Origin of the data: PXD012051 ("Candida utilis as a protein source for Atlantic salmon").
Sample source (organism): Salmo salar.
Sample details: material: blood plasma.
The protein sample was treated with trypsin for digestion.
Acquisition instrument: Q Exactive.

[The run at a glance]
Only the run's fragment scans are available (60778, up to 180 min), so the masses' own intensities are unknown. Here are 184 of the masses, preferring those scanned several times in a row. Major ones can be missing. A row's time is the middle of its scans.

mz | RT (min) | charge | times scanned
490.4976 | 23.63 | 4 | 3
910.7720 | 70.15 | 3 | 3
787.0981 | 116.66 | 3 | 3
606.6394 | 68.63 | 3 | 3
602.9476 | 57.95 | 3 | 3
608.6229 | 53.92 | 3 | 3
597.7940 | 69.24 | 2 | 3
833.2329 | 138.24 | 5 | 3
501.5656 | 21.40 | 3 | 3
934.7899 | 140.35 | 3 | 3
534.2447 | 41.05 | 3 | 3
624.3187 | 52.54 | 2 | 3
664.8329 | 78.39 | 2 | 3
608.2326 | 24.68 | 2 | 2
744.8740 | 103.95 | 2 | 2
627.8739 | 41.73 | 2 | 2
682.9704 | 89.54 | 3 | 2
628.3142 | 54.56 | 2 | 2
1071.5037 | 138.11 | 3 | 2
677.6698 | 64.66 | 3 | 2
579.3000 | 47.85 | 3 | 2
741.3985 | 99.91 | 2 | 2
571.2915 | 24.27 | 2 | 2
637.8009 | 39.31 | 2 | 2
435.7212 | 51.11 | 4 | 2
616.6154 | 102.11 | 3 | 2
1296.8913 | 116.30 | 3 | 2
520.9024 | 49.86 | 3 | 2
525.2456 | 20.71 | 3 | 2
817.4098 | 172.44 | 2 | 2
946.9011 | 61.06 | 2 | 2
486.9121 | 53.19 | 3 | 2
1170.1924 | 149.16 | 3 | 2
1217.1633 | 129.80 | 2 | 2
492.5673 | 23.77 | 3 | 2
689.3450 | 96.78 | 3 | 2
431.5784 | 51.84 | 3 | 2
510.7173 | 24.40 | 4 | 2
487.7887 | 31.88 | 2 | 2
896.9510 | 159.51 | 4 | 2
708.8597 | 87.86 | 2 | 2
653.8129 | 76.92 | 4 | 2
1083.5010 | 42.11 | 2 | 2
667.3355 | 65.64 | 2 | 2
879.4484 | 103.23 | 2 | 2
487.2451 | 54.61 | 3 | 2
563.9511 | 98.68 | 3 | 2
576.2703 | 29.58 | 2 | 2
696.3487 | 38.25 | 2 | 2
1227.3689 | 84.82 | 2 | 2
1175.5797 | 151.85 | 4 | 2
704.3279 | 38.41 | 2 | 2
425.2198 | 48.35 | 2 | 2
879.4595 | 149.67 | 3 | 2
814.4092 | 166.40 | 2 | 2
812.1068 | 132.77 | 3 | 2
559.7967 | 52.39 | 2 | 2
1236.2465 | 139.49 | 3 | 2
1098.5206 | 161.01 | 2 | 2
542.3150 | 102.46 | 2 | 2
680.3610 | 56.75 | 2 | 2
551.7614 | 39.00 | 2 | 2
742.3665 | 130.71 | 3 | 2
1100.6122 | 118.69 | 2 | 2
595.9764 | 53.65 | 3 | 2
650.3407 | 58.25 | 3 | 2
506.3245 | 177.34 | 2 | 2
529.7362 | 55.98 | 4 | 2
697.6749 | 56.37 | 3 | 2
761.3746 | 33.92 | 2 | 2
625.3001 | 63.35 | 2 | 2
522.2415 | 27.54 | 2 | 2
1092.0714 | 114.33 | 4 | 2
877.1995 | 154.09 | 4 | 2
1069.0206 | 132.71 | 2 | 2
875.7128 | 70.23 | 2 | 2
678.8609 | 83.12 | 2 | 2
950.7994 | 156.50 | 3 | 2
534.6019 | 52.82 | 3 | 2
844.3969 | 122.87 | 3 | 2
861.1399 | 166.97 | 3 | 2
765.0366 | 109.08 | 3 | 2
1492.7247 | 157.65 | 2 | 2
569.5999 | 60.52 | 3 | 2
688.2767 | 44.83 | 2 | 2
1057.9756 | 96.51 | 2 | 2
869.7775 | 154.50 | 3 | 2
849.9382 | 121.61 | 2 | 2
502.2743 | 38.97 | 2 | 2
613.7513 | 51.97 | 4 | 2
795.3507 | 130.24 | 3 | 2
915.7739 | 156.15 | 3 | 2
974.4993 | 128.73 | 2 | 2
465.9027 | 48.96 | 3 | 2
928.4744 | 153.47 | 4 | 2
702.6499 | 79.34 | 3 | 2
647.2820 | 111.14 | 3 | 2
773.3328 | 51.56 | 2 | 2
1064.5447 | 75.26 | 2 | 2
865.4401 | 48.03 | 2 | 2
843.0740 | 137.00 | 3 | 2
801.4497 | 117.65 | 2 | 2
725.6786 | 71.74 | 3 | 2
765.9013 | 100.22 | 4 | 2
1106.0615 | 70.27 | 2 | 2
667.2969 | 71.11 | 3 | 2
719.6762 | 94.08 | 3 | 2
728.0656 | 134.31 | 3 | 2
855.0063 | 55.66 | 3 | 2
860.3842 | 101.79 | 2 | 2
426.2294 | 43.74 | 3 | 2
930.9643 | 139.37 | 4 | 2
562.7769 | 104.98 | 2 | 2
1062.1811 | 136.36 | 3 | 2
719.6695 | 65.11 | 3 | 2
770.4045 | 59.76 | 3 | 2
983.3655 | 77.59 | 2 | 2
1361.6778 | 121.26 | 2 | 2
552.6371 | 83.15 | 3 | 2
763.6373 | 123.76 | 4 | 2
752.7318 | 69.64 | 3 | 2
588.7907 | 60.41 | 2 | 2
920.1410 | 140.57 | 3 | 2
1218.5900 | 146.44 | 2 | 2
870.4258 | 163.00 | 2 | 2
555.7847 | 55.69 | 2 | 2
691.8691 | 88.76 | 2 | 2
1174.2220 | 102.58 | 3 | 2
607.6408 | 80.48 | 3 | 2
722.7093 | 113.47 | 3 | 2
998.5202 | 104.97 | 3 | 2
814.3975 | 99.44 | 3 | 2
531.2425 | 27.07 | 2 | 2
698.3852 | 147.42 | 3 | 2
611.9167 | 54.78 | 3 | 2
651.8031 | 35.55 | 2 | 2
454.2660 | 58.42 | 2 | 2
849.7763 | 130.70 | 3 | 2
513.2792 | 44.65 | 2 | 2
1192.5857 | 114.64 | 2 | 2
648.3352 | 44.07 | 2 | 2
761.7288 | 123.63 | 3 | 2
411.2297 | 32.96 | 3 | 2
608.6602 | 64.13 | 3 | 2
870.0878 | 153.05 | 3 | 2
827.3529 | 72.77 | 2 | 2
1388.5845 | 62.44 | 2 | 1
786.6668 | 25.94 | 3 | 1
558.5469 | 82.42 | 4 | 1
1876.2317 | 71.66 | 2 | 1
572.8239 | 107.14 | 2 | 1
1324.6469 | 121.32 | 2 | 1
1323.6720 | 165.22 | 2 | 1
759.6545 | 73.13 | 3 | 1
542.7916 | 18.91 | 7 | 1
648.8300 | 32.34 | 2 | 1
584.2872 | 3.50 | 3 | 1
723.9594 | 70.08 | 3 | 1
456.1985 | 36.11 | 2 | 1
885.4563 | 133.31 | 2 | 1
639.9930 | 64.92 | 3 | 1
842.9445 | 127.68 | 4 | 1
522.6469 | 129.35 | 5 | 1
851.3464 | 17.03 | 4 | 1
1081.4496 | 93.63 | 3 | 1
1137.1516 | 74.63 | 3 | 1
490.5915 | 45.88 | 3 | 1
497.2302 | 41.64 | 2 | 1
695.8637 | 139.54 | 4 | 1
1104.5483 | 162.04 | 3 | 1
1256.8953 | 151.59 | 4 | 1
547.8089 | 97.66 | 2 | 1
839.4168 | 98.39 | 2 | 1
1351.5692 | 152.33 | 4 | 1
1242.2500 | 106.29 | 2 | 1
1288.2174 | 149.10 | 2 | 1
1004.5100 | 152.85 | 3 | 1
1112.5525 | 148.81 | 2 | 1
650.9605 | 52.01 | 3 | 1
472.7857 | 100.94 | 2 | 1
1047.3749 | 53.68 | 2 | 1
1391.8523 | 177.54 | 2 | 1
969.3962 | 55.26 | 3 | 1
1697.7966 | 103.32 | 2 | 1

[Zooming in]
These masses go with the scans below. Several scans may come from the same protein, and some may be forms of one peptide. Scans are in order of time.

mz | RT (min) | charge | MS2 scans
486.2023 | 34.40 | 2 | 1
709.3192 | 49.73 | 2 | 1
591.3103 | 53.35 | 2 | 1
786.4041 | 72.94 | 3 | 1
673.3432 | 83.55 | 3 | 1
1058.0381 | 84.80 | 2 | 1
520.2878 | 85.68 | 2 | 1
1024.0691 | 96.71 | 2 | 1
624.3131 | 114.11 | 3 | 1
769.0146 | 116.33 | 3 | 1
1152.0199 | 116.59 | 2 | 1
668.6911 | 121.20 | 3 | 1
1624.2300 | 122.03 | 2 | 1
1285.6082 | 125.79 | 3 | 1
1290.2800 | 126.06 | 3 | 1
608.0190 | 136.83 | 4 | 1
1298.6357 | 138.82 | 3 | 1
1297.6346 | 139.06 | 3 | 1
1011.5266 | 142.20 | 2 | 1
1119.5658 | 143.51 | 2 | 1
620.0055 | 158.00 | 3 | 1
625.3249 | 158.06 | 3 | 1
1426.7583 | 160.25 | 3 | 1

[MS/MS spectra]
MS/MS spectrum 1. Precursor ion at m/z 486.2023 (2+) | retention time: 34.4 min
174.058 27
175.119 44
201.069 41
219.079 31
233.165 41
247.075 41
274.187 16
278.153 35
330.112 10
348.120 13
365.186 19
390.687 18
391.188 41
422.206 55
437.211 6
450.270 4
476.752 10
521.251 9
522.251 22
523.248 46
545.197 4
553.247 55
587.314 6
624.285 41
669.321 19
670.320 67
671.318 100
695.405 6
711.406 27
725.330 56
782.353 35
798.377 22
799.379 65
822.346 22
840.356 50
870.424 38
Rank 1: MDTAMGSMK, probability 0.99
Protein: Apolipoprotein B-100 (apoba, A0A1S3SQ44)
Fragment ions:
mz,ion
278.153,y2
365.186,y3
422.206,y4
553.247,y5
624.285,y6
725.330,y7
840.356,y8
247.075,b2
348.120,b3
822.346,y8-H2O
330.112,b3-H2O
219.079,a2

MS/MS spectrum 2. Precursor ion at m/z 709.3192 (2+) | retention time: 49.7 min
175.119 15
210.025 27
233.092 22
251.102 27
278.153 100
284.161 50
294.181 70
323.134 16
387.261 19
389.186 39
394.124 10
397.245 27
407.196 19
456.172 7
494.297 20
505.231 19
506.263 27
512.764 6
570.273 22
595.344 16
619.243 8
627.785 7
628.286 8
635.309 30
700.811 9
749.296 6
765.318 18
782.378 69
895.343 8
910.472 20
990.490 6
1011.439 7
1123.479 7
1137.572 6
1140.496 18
Rank 1: YDDNKFEVEMK, probability 0.99
Protein: Apolipoprotein B-100 (apoba, A0A1S3SQ44)
Fragment ions:
mz,ion
278.153,y2
407.196,y3
506.263,y4
635.309,y5
782.378,y6
910.472,y7
512.764,y8^2
570.273,y9^2
627.785,y10^2
394.124,b3
1011.439,b8
1140.496,b9
389.186,y3-H2O
619.243,b5-NH3
765.318,b6-H2O
895.343,b7-NH3
251.102,a2
700.811,parent-NH3^2
505.231,internal FEVE
628.286,y10^2+i

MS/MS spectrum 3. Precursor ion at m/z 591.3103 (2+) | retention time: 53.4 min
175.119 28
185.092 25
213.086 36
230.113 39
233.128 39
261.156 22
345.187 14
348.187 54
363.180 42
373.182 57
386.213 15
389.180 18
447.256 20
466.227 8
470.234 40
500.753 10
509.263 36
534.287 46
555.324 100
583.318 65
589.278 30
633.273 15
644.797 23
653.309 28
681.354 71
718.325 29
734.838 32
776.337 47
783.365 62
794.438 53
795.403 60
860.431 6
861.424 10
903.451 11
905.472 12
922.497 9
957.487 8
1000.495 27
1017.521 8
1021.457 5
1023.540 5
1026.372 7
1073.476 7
Rank 1: GTTQLFSVSNK, probability 0.99
Protein: Apolipoprotein B-100 (apoba, A0A1S3SQ44)
Fragment ions:
mz,ion
261.156,y2
348.187,y3
447.256,y4
534.287,y5
681.354,y6
794.438,y7
922.497,y8
1023.540,y9
905.472,y8-NH3
903.451,b9-H2O
Looks chimeric with: RSEPIPDPYQC(cam)PSGFSRPNR (4+), giving y1 175.119, b3 373.182, y3 386.213, b4 470.234, b5 583.318, b7 795.403, y9 1017.521

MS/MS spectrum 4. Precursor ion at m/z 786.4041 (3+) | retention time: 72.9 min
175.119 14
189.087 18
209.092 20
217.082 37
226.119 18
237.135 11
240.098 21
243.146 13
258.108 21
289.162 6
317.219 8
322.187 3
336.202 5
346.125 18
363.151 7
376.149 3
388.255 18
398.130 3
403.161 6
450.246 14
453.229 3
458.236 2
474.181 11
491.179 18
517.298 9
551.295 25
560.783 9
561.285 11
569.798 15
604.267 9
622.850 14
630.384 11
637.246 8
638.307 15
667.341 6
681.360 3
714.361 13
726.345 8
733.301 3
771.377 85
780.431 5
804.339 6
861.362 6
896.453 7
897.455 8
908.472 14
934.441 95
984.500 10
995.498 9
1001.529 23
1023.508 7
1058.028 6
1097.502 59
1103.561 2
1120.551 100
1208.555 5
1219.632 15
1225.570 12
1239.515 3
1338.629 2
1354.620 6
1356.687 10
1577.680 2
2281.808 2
Rank 1: NKNTLTTEVHVPDYDIEAGIK, probability 0.99
Protein: Apolipoprotein B-100 (apoba, A0A1S3SQ44)
Fragment ions:
mz,ion
317.219,y3
388.255,y4
517.298,y5
630.384,y6
908.472,y8
1023.508,y9
1120.551,y10
560.783,y10^2
1219.632,y11
1356.687,y12
1058.028,y19^2
243.146,b2
458.236,b4
1001.529,b9
569.798,b10^2
226.119,b2-NH3
984.500,b9-NH3
561.285,b10-NH3^2
240.098,internal EAG-H2O
258.108,internal EAG
336.202,internal VHV
376.149,internal PDY
491.179,internal PDYD
604.267,internal PDYDI
733.301,internal PDYDIE
Looks chimeric with: SEEQYYGYTGAFR (2+), giving y1 175.119, b2 217.082, y2 322.187, b3 346.125, y4 450.246, b4 474.181, y5 551.295, b5 637.246, y6 714.361, y7 771.377, y8 934.441, y9 1097.502, y10 1225.570

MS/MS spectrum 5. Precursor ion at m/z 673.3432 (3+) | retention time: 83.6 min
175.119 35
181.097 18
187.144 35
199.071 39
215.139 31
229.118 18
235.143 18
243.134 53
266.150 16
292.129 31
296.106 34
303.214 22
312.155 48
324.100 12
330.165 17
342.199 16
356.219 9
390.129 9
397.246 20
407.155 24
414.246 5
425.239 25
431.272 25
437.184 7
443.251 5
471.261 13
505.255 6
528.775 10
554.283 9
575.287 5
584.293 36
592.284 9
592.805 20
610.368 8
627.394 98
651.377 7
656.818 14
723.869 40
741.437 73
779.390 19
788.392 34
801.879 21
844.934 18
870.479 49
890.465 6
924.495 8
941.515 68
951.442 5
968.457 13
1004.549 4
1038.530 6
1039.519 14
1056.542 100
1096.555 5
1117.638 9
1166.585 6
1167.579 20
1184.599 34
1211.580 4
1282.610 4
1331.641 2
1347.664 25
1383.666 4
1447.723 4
Rank 1: ESLLEVYQDAENPVQKR, probability 0.99
Protein: Apolipoprotein B-100 (apoba, A0A1S3SQ44)
Fragment ions:
mz,ion
175.119,y1
303.214,y2
431.272,y3
627.394,y5
741.437,y6
870.479,y7
941.515,y8
471.261,y8^2
1056.542,y9
528.775,y9^2
1184.599,y10
592.805,y10^2
1347.664,y11
723.869,y12^2
788.392,y13^2
844.934,y14^2
330.165,b3
443.251,b4
414.246,y3-NH3
610.368,y5-NH3
924.495,y8-NH3
1038.530,y9-H2O
1039.519,y9-NH3
1166.585,y10-H2O
1167.579,y10-NH3
584.293,y10-NH3^2
779.390,y13-H2O^2
199.071,b2-H2O
312.155,b3-H2O
425.239,b4-H2O
554.283,b5-H2O
215.139,internal LE-CO
229.118,internal EV
243.134,internal LE
292.129,internal YQ
342.199,internal LEV
356.219,internal LLE
407.155,internal YQD
Looks chimeric with: C(cam)YLSITADKQTFSWSGR (3+), giving b2 324.100, b3 437.184, y4 505.255, y5 592.284, y8 968.457, y9 1096.555, y10 1211.580, y11 1282.610, y12 1383.666

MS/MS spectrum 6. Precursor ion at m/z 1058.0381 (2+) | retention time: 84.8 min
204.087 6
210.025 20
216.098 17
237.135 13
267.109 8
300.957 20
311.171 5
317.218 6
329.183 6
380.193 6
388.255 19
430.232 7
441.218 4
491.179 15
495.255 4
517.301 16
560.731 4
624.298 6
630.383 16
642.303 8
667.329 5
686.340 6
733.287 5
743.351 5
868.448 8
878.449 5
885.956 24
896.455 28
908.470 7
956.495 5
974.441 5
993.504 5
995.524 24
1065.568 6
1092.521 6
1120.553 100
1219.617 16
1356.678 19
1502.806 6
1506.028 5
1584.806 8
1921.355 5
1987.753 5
Relative to scan 4, this peptide measures about 242.13 Da lighter. Shared peaks include scan 4's y3, y4, y5, y6, y8, y10, y11 and y12.
Rank 1: NTLTTEVHVPDYDIEAGIK, probability 0.99
Protein: Apolipoprotein B-100 (apoba, A0A1S3SQ44)
Fragment ions:
mz,ion
317.218,y3
388.255,y4
517.301,y5
630.383,y6
908.470,y8
1120.553,y10
1219.617,y11
1356.678,y12
1584.806,y14
216.098,b2
329.183,b3
430.232,b4
896.455,b8
995.524,b9
743.351,b13^2
311.171,b3-H2O
642.303,b6-H2O
878.449,b8-H2O
868.448,a8
237.135,internal VH
491.179,internal PDYD

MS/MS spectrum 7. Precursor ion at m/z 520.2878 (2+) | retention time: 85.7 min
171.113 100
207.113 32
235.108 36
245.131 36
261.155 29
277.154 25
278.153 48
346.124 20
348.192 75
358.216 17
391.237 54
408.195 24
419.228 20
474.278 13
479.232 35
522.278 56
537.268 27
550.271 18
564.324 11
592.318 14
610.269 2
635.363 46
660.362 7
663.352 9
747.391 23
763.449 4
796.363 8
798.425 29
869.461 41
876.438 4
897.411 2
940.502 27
Rank 1: VAAYLMLMK, probability 0.99
Protein: Apolipoprotein B-100 (apoba, A0A1S3SQ44)
Fragment ions:
mz,ion
278.153,y2
391.237,y3
522.278,y4
635.363,y5
798.425,y6
869.461,y7
940.502,y8
171.113,b2
207.113,internal AY-CO
235.108,internal AY
245.131,internal LM
277.154,internal YL
348.192,internal AYL
358.216,internal LML
408.195,internal YLM
419.228,internal AAYL
479.232,internal AYLM

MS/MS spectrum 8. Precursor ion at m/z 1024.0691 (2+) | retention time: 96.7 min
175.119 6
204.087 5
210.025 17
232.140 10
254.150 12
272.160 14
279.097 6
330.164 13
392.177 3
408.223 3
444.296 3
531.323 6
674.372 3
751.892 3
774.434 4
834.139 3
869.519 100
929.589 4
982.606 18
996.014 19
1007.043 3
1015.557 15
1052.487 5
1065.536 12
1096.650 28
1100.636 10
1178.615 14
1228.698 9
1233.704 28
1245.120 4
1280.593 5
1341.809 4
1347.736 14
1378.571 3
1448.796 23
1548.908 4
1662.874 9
Rank 1: GITLDVTNHNIPQLSLVGR, probability 0.99
Protein: Apolipoprotein B-100 (apoba, A0A1S3SQ44)
Fragment ions:
mz,ion
175.119,y1
232.140,y2
444.296,y4
531.323,y5
869.519,y8
982.606,y9
1096.650,y10
1233.704,y11
1347.736,y12
674.372,y12^2
1448.796,y13
774.434,y14^2
1662.874,y15
272.160,b3
1065.536,b10
1178.615,b11
254.150,b3-H2O
1015.557,parent-NH3^2
330.164,internal TLD

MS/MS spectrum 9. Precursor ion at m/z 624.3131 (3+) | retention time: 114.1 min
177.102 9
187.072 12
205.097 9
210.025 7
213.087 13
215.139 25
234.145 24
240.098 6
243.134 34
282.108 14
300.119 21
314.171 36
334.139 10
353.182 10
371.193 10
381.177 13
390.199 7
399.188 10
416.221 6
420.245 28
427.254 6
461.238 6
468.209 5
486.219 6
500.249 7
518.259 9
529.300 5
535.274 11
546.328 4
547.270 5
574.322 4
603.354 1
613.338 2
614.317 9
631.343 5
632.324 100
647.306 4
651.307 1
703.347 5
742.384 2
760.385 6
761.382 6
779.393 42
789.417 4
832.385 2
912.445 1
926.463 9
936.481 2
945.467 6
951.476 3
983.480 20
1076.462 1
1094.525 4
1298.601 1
Rank 1: LEALFGEQGFFPDSVSK, probability 0.99
Protein: Apolipoprotein B-100 (apoba, A0A1S3SQ44)
Fragment ions:
mz,ion
234.145,y2
420.245,y4
535.274,y5
632.324,y6
779.393,y7
390.199,y7^2
926.463,y8
983.480,y9
243.134,b2
314.171,b3
427.254,b4
574.322,b5
631.343,b6
760.385,b7
945.467,b9
614.317,y6-H2O
761.382,y7-H2O
547.270,y10-H2O^2
613.338,b6-H2O
215.139,a2
546.328,a5
177.102,internal FG-CO
187.072,internal GE
205.097,internal FG
213.087,internal PD
282.108,internal PDS-H2O
300.119,internal PDS
334.139,internal FGE
399.188,internal PDSV
461.238,internal EALF
486.219,internal PDSVS

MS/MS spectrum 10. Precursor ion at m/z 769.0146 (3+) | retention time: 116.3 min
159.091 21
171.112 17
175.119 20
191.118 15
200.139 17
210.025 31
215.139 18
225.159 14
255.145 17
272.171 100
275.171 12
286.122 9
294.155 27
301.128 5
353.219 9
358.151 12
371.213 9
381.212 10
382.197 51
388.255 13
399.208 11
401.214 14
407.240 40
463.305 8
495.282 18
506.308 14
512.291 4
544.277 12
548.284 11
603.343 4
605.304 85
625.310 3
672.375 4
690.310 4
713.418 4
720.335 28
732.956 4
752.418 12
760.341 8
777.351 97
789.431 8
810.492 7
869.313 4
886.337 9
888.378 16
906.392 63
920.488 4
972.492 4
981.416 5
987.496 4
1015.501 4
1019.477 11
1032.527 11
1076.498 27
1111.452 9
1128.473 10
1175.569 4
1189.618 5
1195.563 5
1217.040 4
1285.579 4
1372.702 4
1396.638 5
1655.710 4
Rank 1: AFGYNSDMLEVGIEGN(deam)GFEPR picked at isotope +2, probability 0.90
Protein: Apolipoprotein B-100 (apoba, A0A1S3SQ44)
Fragment ions:
mz,ion
175.119,y1
272.171,y2
401.214,y3
548.284,y4
605.304,y5
720.335,y6
777.351,y7
906.392,y8
1019.477,y9
1076.498,y10
1175.569,y11
886.337,b8
1128.473,b10
255.145,y2-NH3
888.378,y8-H2O
869.313,b8-NH3
981.416,b9-H2O
191.118,a2
171.112,internal GI

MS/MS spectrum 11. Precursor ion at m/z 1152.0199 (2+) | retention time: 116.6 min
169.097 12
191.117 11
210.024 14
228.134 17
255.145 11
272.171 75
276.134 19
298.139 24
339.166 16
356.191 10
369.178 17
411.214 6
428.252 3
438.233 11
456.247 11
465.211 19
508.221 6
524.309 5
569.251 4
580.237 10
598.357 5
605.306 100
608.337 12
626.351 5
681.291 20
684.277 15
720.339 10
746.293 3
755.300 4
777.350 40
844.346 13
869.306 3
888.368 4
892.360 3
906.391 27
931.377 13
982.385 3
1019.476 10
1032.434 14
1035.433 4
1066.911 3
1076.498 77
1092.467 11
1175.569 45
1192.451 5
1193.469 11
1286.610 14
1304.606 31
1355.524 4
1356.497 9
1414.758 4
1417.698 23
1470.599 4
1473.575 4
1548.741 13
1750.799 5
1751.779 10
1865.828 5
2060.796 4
Rank 1: AFGYNSDMLEVGIEGN(deam)GFEPR, probability 0.99
Protein: Apolipoprotein B-100 (apoba, A0A1S3SQ44)
Fragment ions:
mz,ion
272.171,y2
605.306,y5
720.339,y6
777.350,y7
906.391,y8
1019.476,y9
1076.498,y10
1175.569,y11
1304.606,y12
1417.698,y13
1548.741,y14
1750.799,y16
276.134,b3
755.300,b7
255.145,y2-NH3
1286.610,y12-H2O
869.306,b8-NH3
982.385,b9-NH3
191.117,a2

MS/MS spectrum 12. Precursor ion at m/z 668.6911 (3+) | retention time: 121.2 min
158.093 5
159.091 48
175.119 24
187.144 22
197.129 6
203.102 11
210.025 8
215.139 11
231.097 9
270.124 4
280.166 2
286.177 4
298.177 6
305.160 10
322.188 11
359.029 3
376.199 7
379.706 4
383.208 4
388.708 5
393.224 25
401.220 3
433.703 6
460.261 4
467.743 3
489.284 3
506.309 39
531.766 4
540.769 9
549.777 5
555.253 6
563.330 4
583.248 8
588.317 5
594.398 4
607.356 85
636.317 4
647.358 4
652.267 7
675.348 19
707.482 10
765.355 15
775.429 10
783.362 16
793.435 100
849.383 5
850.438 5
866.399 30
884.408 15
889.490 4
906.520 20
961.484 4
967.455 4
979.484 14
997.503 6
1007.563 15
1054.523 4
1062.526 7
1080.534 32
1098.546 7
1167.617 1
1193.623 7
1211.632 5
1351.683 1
Rank 1: TENTHSLTLTLWTLAFR, probability 0.99
Protein: Apolipoprotein B-100 (apoba, A0A1S3SQ44)
Fragment ions:
mz,ion
175.119,y1
322.188,y2
393.224,y3
506.309,y4
607.356,y5
793.435,y6
906.520,y7
1007.563,y8
231.097,b2
583.248,b5
783.362,b7
884.408,b8
997.503,b9
1098.546,b10
549.777,b10^2
1211.632,b11
158.093,y1-NH3
305.160,y2-NH3
376.199,y3-NH3
489.284,y4-NH3
775.429,y6-H2O
388.708,y6-NH3^2
889.490,y7-NH3
652.267,b6-H2O
765.355,b7-H2O
866.399,b8-H2O
433.703,b8-H2O^2
979.484,b9-H2O
1080.534,b10-H2O
540.769,b10-H2O^2
1193.623,b11-H2O
203.102,a2
555.253,a5
187.144,internal LT-CO
197.129,internal LT-H2O
215.139,internal LT
286.177,internal TLA
383.208,internal TLW-H2O
401.220,internal TLW
159.091,Imm-W

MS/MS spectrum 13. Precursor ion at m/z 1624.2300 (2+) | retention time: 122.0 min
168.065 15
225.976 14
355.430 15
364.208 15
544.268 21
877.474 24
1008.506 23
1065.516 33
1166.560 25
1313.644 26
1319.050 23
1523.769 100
Rank 1: MVPSIGEGMTDSTEC(cam)QPLFTGMNIC(cam)TTLR picked at isotope +1, probability 0.55; alternatively MVPSIGEGMTDSTEC(cam)Q(deam)PLFTGMNIC(cam)TTLR, probability 0.05
Protein: Apolipoprotein B-100 (apoba, A0A1S3SQ44), if the peptide is right
Fragment ions for the first candidate:
mz,ion
1008.506,y8
1065.516,y9
1166.560,y10
1313.644,y11
1523.769,y13

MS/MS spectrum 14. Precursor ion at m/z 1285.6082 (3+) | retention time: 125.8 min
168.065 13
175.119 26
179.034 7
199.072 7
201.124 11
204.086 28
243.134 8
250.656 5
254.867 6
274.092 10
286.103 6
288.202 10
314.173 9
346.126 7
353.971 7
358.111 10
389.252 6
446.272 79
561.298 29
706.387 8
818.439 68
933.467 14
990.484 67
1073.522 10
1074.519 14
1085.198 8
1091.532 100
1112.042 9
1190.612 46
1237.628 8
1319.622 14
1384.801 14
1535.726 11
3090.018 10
Rank 1: IEASSPLGLQTSLYYSAMSESTSEEVTGDGSLDGTIR picked at isotope +3, probability 0.90
Protein: Apolipoprotein B-100 (apoba, A0A1S3SQ44)
Fragment ions:
mz,ion
175.119,y1
288.202,y2
389.252,y3
446.272,y4
561.298,y5
818.439,y8
933.467,y9
990.484,y10
1091.532,y11
1190.612,y12
1535.726,y15
243.134,b2
314.173,b3
1073.522,y11-H2O
1074.519,y11-NH3
201.124,internal SL
346.126,internal SEE

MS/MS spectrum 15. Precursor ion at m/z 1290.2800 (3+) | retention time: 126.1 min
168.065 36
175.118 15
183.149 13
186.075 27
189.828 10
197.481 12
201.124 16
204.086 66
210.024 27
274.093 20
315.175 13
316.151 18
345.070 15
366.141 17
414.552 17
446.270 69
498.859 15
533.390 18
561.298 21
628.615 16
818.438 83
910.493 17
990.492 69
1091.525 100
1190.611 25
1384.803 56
Rank 1: IEASSPLGLQTSLYYSAM(ox)SESTSEEVTGDGSLDGTIR picked at isotope +1, probability 0.55
Protein: Apolipoprotein B-100 (apoba, A0A1S3SQ44), if the peptide is right
Fragment ions:
mz,ion
175.118,y1
446.270,y4
561.298,y5
818.438,y8
990.492,y10
1091.525,y11
1190.611,y12
201.124,internal SL
316.151,internal SLD

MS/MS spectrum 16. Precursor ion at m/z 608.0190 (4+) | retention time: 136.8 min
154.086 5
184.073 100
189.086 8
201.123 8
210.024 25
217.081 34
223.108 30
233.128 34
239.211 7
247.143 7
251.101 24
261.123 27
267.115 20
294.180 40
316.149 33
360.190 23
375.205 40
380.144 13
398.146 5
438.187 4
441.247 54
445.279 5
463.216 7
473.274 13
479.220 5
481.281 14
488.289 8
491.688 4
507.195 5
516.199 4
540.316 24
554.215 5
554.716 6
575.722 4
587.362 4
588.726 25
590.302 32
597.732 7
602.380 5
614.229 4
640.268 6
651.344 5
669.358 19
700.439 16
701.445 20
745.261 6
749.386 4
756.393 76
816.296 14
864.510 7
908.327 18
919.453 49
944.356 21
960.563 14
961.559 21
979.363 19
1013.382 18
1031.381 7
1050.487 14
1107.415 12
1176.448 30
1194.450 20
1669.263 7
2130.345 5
Rank 1: YSEMEHMAQSLAMYSEVFFK picked at isotope +1, probability 0.99
Protein: Apolipoprotein B-100 (apoba, A0A1S3SQ44)
Fragment ions:
mz,ion
294.180,y2
441.247,y3
540.316,y4
669.358,y5
756.393,y6
919.453,y7
1050.487,y8
251.101,b2
380.144,b3
908.327,b7
979.363,b8
1107.415,b9
554.215,b9^2
1194.450,b10
597.732,b10^2
651.344,y5-H2O
1176.448,b10-H2O
588.726,b10-H2O^2
223.108,a2
189.086,internal SE-CO
201.123,internal SL
217.081,internal SE
247.143,internal VF
316.149,internal SEV
398.146,internal MEH
463.216,internal SEVF
554.716,b9^2+i

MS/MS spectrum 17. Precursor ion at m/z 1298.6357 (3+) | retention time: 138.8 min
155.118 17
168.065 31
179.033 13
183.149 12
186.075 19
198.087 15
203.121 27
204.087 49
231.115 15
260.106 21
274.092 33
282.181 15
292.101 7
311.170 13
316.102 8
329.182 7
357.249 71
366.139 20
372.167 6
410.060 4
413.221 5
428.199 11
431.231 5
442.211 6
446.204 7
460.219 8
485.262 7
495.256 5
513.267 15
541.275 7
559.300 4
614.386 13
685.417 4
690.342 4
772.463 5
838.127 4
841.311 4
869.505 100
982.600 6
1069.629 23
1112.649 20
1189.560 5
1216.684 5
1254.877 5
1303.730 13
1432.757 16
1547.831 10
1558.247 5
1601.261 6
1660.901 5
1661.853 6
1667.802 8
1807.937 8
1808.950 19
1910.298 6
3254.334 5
Rank 1: VMQSLMSSTDNELYAHYIFLDESFSLPSASGLPLK picked at isotope +3, probability 0.80; alternatively VMQSLMSSTDN(deam)ELYAHYIFLDESFSLPSASGLPLK picked at isotope +2, probability 0.10
Protein: Apolipoprotein B-100 (apoba, A0A1S3SQ44)
Fragment ions for the first candidate:
mz,ion
357.249,y3
614.386,y6
685.417,y7
772.463,y8
869.505,y9
982.600,y10
1069.629,y11
1216.684,y12
1303.730,y13
1432.757,y14
1660.901,y16
1807.937,y17
1601.261,y29^2
231.115,b2
446.204,b4
559.300,b5
690.342,b6
428.199,b4-H2O
541.275,b5-H2O
203.121,a2
260.106,internal MQ
311.170,internal QSL-H2O
329.182,internal QSL
372.167,internal YAH
460.219,internal MQSL
513.267,internal PSASGL
1808.950,y17+i

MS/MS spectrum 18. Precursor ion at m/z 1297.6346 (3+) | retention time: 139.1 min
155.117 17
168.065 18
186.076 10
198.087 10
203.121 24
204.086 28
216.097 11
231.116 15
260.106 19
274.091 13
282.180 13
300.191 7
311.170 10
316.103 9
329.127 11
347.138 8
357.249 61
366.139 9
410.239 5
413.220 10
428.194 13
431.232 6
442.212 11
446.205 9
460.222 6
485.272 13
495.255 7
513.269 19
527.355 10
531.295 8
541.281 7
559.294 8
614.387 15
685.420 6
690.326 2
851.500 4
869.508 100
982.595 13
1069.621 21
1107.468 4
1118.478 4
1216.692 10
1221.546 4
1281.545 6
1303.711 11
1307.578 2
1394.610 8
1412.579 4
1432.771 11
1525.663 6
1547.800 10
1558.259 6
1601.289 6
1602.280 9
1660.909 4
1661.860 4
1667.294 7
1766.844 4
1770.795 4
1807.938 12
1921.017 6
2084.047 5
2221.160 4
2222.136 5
Rank 1: VMQSLMSSTDNELYAHYIFLDESFSLPSASGLPLK, probability 0.99
Protein: Apolipoprotein B-100 (apoba, A0A1S3SQ44)
Fragment ions:
mz,ion
357.249,y3
527.355,y5
614.387,y6
685.420,y7
869.508,y9
982.595,y10
1069.621,y11
1216.692,y12
1303.711,y13
1432.771,y14
1547.800,y15
1660.909,y16
1807.938,y17
1921.017,y18
2221.160,y20
1601.289,y29^2
1766.844,y32^2
231.116,b2
446.205,b4
559.294,b5
690.326,b6
851.500,y9-H2O
428.194,b4-H2O
541.281,b5-H2O
1221.546,b21-NH3^2
203.121,a2
531.295,a5
198.087,internal QS-H2O
216.097,internal QS
260.106,internal MQ
329.127,internal MQS-H2O
347.138,internal MQS
460.222,internal MQSL
513.269,internal PSASGL

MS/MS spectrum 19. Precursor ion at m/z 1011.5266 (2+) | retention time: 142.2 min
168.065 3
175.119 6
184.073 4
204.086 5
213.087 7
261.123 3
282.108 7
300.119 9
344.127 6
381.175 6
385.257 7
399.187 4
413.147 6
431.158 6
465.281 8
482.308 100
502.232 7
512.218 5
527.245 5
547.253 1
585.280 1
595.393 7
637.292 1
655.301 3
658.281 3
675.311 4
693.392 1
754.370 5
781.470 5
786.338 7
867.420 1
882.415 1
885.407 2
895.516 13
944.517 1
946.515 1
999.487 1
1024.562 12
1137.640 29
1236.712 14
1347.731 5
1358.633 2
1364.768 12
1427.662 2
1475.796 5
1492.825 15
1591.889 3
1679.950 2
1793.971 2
Rank 1: MPDSVQQVLENWIPPLR, probability 0.99
Protein: Apolipoprotein B-100 (apoba, A0A1S3SQ44)
Fragment ions:
mz,ion
175.119,y1
385.257,y3
482.308,y4
595.393,y5
781.470,y6
895.516,y7
1024.562,y8
1137.640,y9
1236.712,y10
1364.768,y11
1492.825,y12
1591.889,y13
344.127,b3
431.158,b4
658.281,b6
786.338,b7
885.407,b8
1427.662,b12
465.281,y4-NH3
1347.731,y11-NH3
1475.796,y12-NH3
413.147,b4-H2O
512.218,b5-H2O
213.087,internal PD
282.108,internal PDS-H2O
300.119,internal PDS
399.187,internal PDSV
527.245,internal PDSVQ
655.301,internal PDSVQQ

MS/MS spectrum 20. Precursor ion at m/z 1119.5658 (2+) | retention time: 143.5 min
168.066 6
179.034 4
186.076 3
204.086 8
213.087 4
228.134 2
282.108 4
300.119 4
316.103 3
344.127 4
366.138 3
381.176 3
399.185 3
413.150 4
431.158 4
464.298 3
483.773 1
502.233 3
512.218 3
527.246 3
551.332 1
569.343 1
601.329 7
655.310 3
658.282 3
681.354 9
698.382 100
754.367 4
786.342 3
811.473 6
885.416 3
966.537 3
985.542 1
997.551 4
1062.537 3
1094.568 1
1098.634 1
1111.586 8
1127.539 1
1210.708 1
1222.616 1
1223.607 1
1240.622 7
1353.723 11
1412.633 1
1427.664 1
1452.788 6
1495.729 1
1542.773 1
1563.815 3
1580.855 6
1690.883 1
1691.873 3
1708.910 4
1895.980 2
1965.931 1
Against scan 19, the neutral mass is about 216.08 Da heavier. The peaks in common include that scan's b3, b4, b6, b7, b8 and b12. Moved by the same mass: that scan's y3 to 601.329 (y5 here), y4 to 698.382 (y6 here), y5 to 811.473 (y7 here), y6 to 997.551 (y8 here), y7 to 1111.586 (y9 here).
Rank 1: MPDSVQQVLENWIPPLRSE, probability 0.99
Protein: Apolipoprotein B-100 (apoba, A0A1S3SQ44)
Fragment ions:
mz,ion
601.329,y5
698.382,y6
811.473,y7
997.551,y8
1111.586,y9
1240.622,y10
1353.723,y11
1452.788,y12
1580.855,y13
1708.910,y14
344.127,b3
431.158,b4
658.282,b6
786.342,b7
885.416,b8
1127.539,b10
1427.664,b12
681.354,y6-NH3
1094.568,y9-NH3
1222.616,y10-H2O
1223.607,y10-NH3
1563.815,y13-NH3
1690.883,y14-H2O
1691.873,y14-NH3
413.150,b4-H2O
512.218,b5-H2O
213.087,internal PD
228.134,internal VQ
282.108,internal PDS-H2O
300.119,internal PDS
399.185,internal PDSV
464.298,internal PPLR
527.246,internal PDSVQ
551.332,internal PPLRS

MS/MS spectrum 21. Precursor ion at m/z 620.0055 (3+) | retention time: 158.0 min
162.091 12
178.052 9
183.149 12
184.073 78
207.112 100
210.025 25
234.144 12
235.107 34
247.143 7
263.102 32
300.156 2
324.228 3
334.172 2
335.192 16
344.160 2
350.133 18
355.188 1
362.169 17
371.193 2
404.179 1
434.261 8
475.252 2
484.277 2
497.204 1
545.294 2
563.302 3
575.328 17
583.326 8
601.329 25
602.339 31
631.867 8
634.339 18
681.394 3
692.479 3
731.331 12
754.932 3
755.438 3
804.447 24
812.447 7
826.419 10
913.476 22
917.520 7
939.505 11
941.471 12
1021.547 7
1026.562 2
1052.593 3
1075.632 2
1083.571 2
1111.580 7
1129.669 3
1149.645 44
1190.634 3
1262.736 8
Rank 1: no reliable match

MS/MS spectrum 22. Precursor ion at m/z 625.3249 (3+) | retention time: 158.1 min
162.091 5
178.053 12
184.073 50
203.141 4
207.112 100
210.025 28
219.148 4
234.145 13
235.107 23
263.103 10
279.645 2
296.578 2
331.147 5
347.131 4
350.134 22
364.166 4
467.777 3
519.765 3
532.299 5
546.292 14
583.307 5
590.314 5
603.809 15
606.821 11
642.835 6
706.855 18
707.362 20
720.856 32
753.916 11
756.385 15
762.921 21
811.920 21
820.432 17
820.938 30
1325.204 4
Rank 1: not identified

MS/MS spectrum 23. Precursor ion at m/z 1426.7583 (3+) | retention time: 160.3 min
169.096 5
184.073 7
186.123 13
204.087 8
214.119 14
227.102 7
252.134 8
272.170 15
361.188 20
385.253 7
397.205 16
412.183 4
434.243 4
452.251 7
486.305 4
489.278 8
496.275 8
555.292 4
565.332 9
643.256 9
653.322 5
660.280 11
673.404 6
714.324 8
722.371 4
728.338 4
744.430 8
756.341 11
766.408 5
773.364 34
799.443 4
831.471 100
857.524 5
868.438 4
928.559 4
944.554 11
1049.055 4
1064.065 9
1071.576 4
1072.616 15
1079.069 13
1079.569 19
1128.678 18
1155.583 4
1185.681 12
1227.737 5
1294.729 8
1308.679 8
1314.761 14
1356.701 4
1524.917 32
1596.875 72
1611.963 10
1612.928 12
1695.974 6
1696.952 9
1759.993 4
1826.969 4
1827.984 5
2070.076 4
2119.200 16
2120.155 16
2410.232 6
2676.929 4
Rank 1: SSEELNIPATLSIP(ox)AIDVPEIGWMVPANEIQIPTFTIPR picked at isotope +3, probability 0.30; alternatively SSEELNIPATLSIPAIDVP(ox)EIGWMVPANEIQIPTFTIPR picked at isotope +3, probability 0.30; alternatively SSEELNIPATLSIPAIDVPEIGWM(ox)VPANEIQIPTFTIPR picked at isotope +3, probability 0.20; alternatively SSEELNIPATLSIPAIDVPEIGW(ox)MVPANEIQIPTFTIPR picked at isotope +3, probability 0.05
Protein: Apolipoprotein B-100 (apoba, A0A1S3SQ44)
Fragment ions for the first candidate:
mz,ion
272.170,y2
385.253,y3
486.305,y4
831.471,y7
944.554,y8
1072.616,y9
1185.681,y10
1314.761,y11
1596.875,y14
1826.969,y16
2070.076,y18
660.280,b6
773.364,b7
1155.583,b11
643.256,b6-NH3
756.341,b7-NH3
169.096,internal PA
227.102,internal PE
397.205,internal PEIG
412.183,internal PANE
653.322,internal PANEIQ
714.324,internal PEIGWM
1827.984,y16+i

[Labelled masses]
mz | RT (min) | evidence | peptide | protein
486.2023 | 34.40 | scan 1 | MDTAMGSMK | apoba
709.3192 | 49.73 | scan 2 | YDDNKFEVEMK | apoba
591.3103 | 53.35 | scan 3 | GTTQLFSVSNK | apoba
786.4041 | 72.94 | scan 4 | NKNTLTTEVHVPDYDIEAGIK | apoba
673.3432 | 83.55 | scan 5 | ESLLEVYQDAENPVQKR | apoba
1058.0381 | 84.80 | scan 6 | NTLTTEVHVPDYDIEAGIK | apoba
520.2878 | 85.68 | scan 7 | VAAYLMLMK | apoba
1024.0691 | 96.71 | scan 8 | GITLDVTNHNIPQLSLVGR | apoba
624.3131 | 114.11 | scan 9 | LEALFGEQGFFPDSVSK | apoba
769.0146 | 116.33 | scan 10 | AFGYNSDMLEVGIEGN(deam)GFEPR picked at isotope +2 | apoba
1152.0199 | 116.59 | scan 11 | AFGYNSDMLEVGIEGN(deam)GFEPR | apoba
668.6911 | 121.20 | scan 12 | TENTHSLTLTLWTLAFR | apoba
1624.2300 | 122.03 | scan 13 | MVPSIGEGMTDSTEC(cam)QPLFTGMNIC(cam)TTLR picked at isotope +1 (uncertain) | apoba, if the peptide is right
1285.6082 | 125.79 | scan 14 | IEASSPLGLQTSLYYSAMSESTSEEVTGDGSLDGTIR picked at isotope +3 | apoba
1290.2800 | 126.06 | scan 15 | IEASSPLGLQTSLYYSAM(ox)SESTSEEVTGDGSLDGTIR picked at isotope +1 (uncertain) | apoba, if the peptide is right
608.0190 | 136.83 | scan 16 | YSEMEHMAQSLAMYSEVFFK picked at isotope +1 | apoba
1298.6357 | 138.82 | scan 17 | VMQSLMSSTDNELYAHYIFLDESFSLPSASGLPLK picked at isotope +3 (uncertain) | apoba
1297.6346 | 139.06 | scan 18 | VMQSLMSSTDNELYAHYIFLDESFSLPSASGLPLK | apoba
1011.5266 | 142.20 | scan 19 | MPDSVQQVLENWIPPLR | apoba
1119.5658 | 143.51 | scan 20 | MPDSVQQVLENWIPPLRSE | apoba
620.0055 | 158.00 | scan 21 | unassigned | -
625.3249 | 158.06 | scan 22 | unassigned | -
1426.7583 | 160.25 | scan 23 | SSEELNIPATLSIP(ox)AIDVPEIGWMVPANEIQIPTFTIPR picked at isotope +3 (site uncertain) | apoba

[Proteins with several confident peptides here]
- Scans 1, 2, 3, 4, 5, 6, 7, 8, 9, 10, 11, 12, 14, 16, 17, 18, 19, 20 and 23: 17 peptides of Apolipoprotein B-100 (apoba, A0A1S3SQ44). These scans cover residues 529-554, 625-633, 656-693, 702-720, 769-788, 794-828, 910-920, 1038-1058, 1073-1091, 1150-1160, 1267-1305, 1416-1452 and 1712-1728 of its 4369 residues. Scans 13 and 15 may belong here too.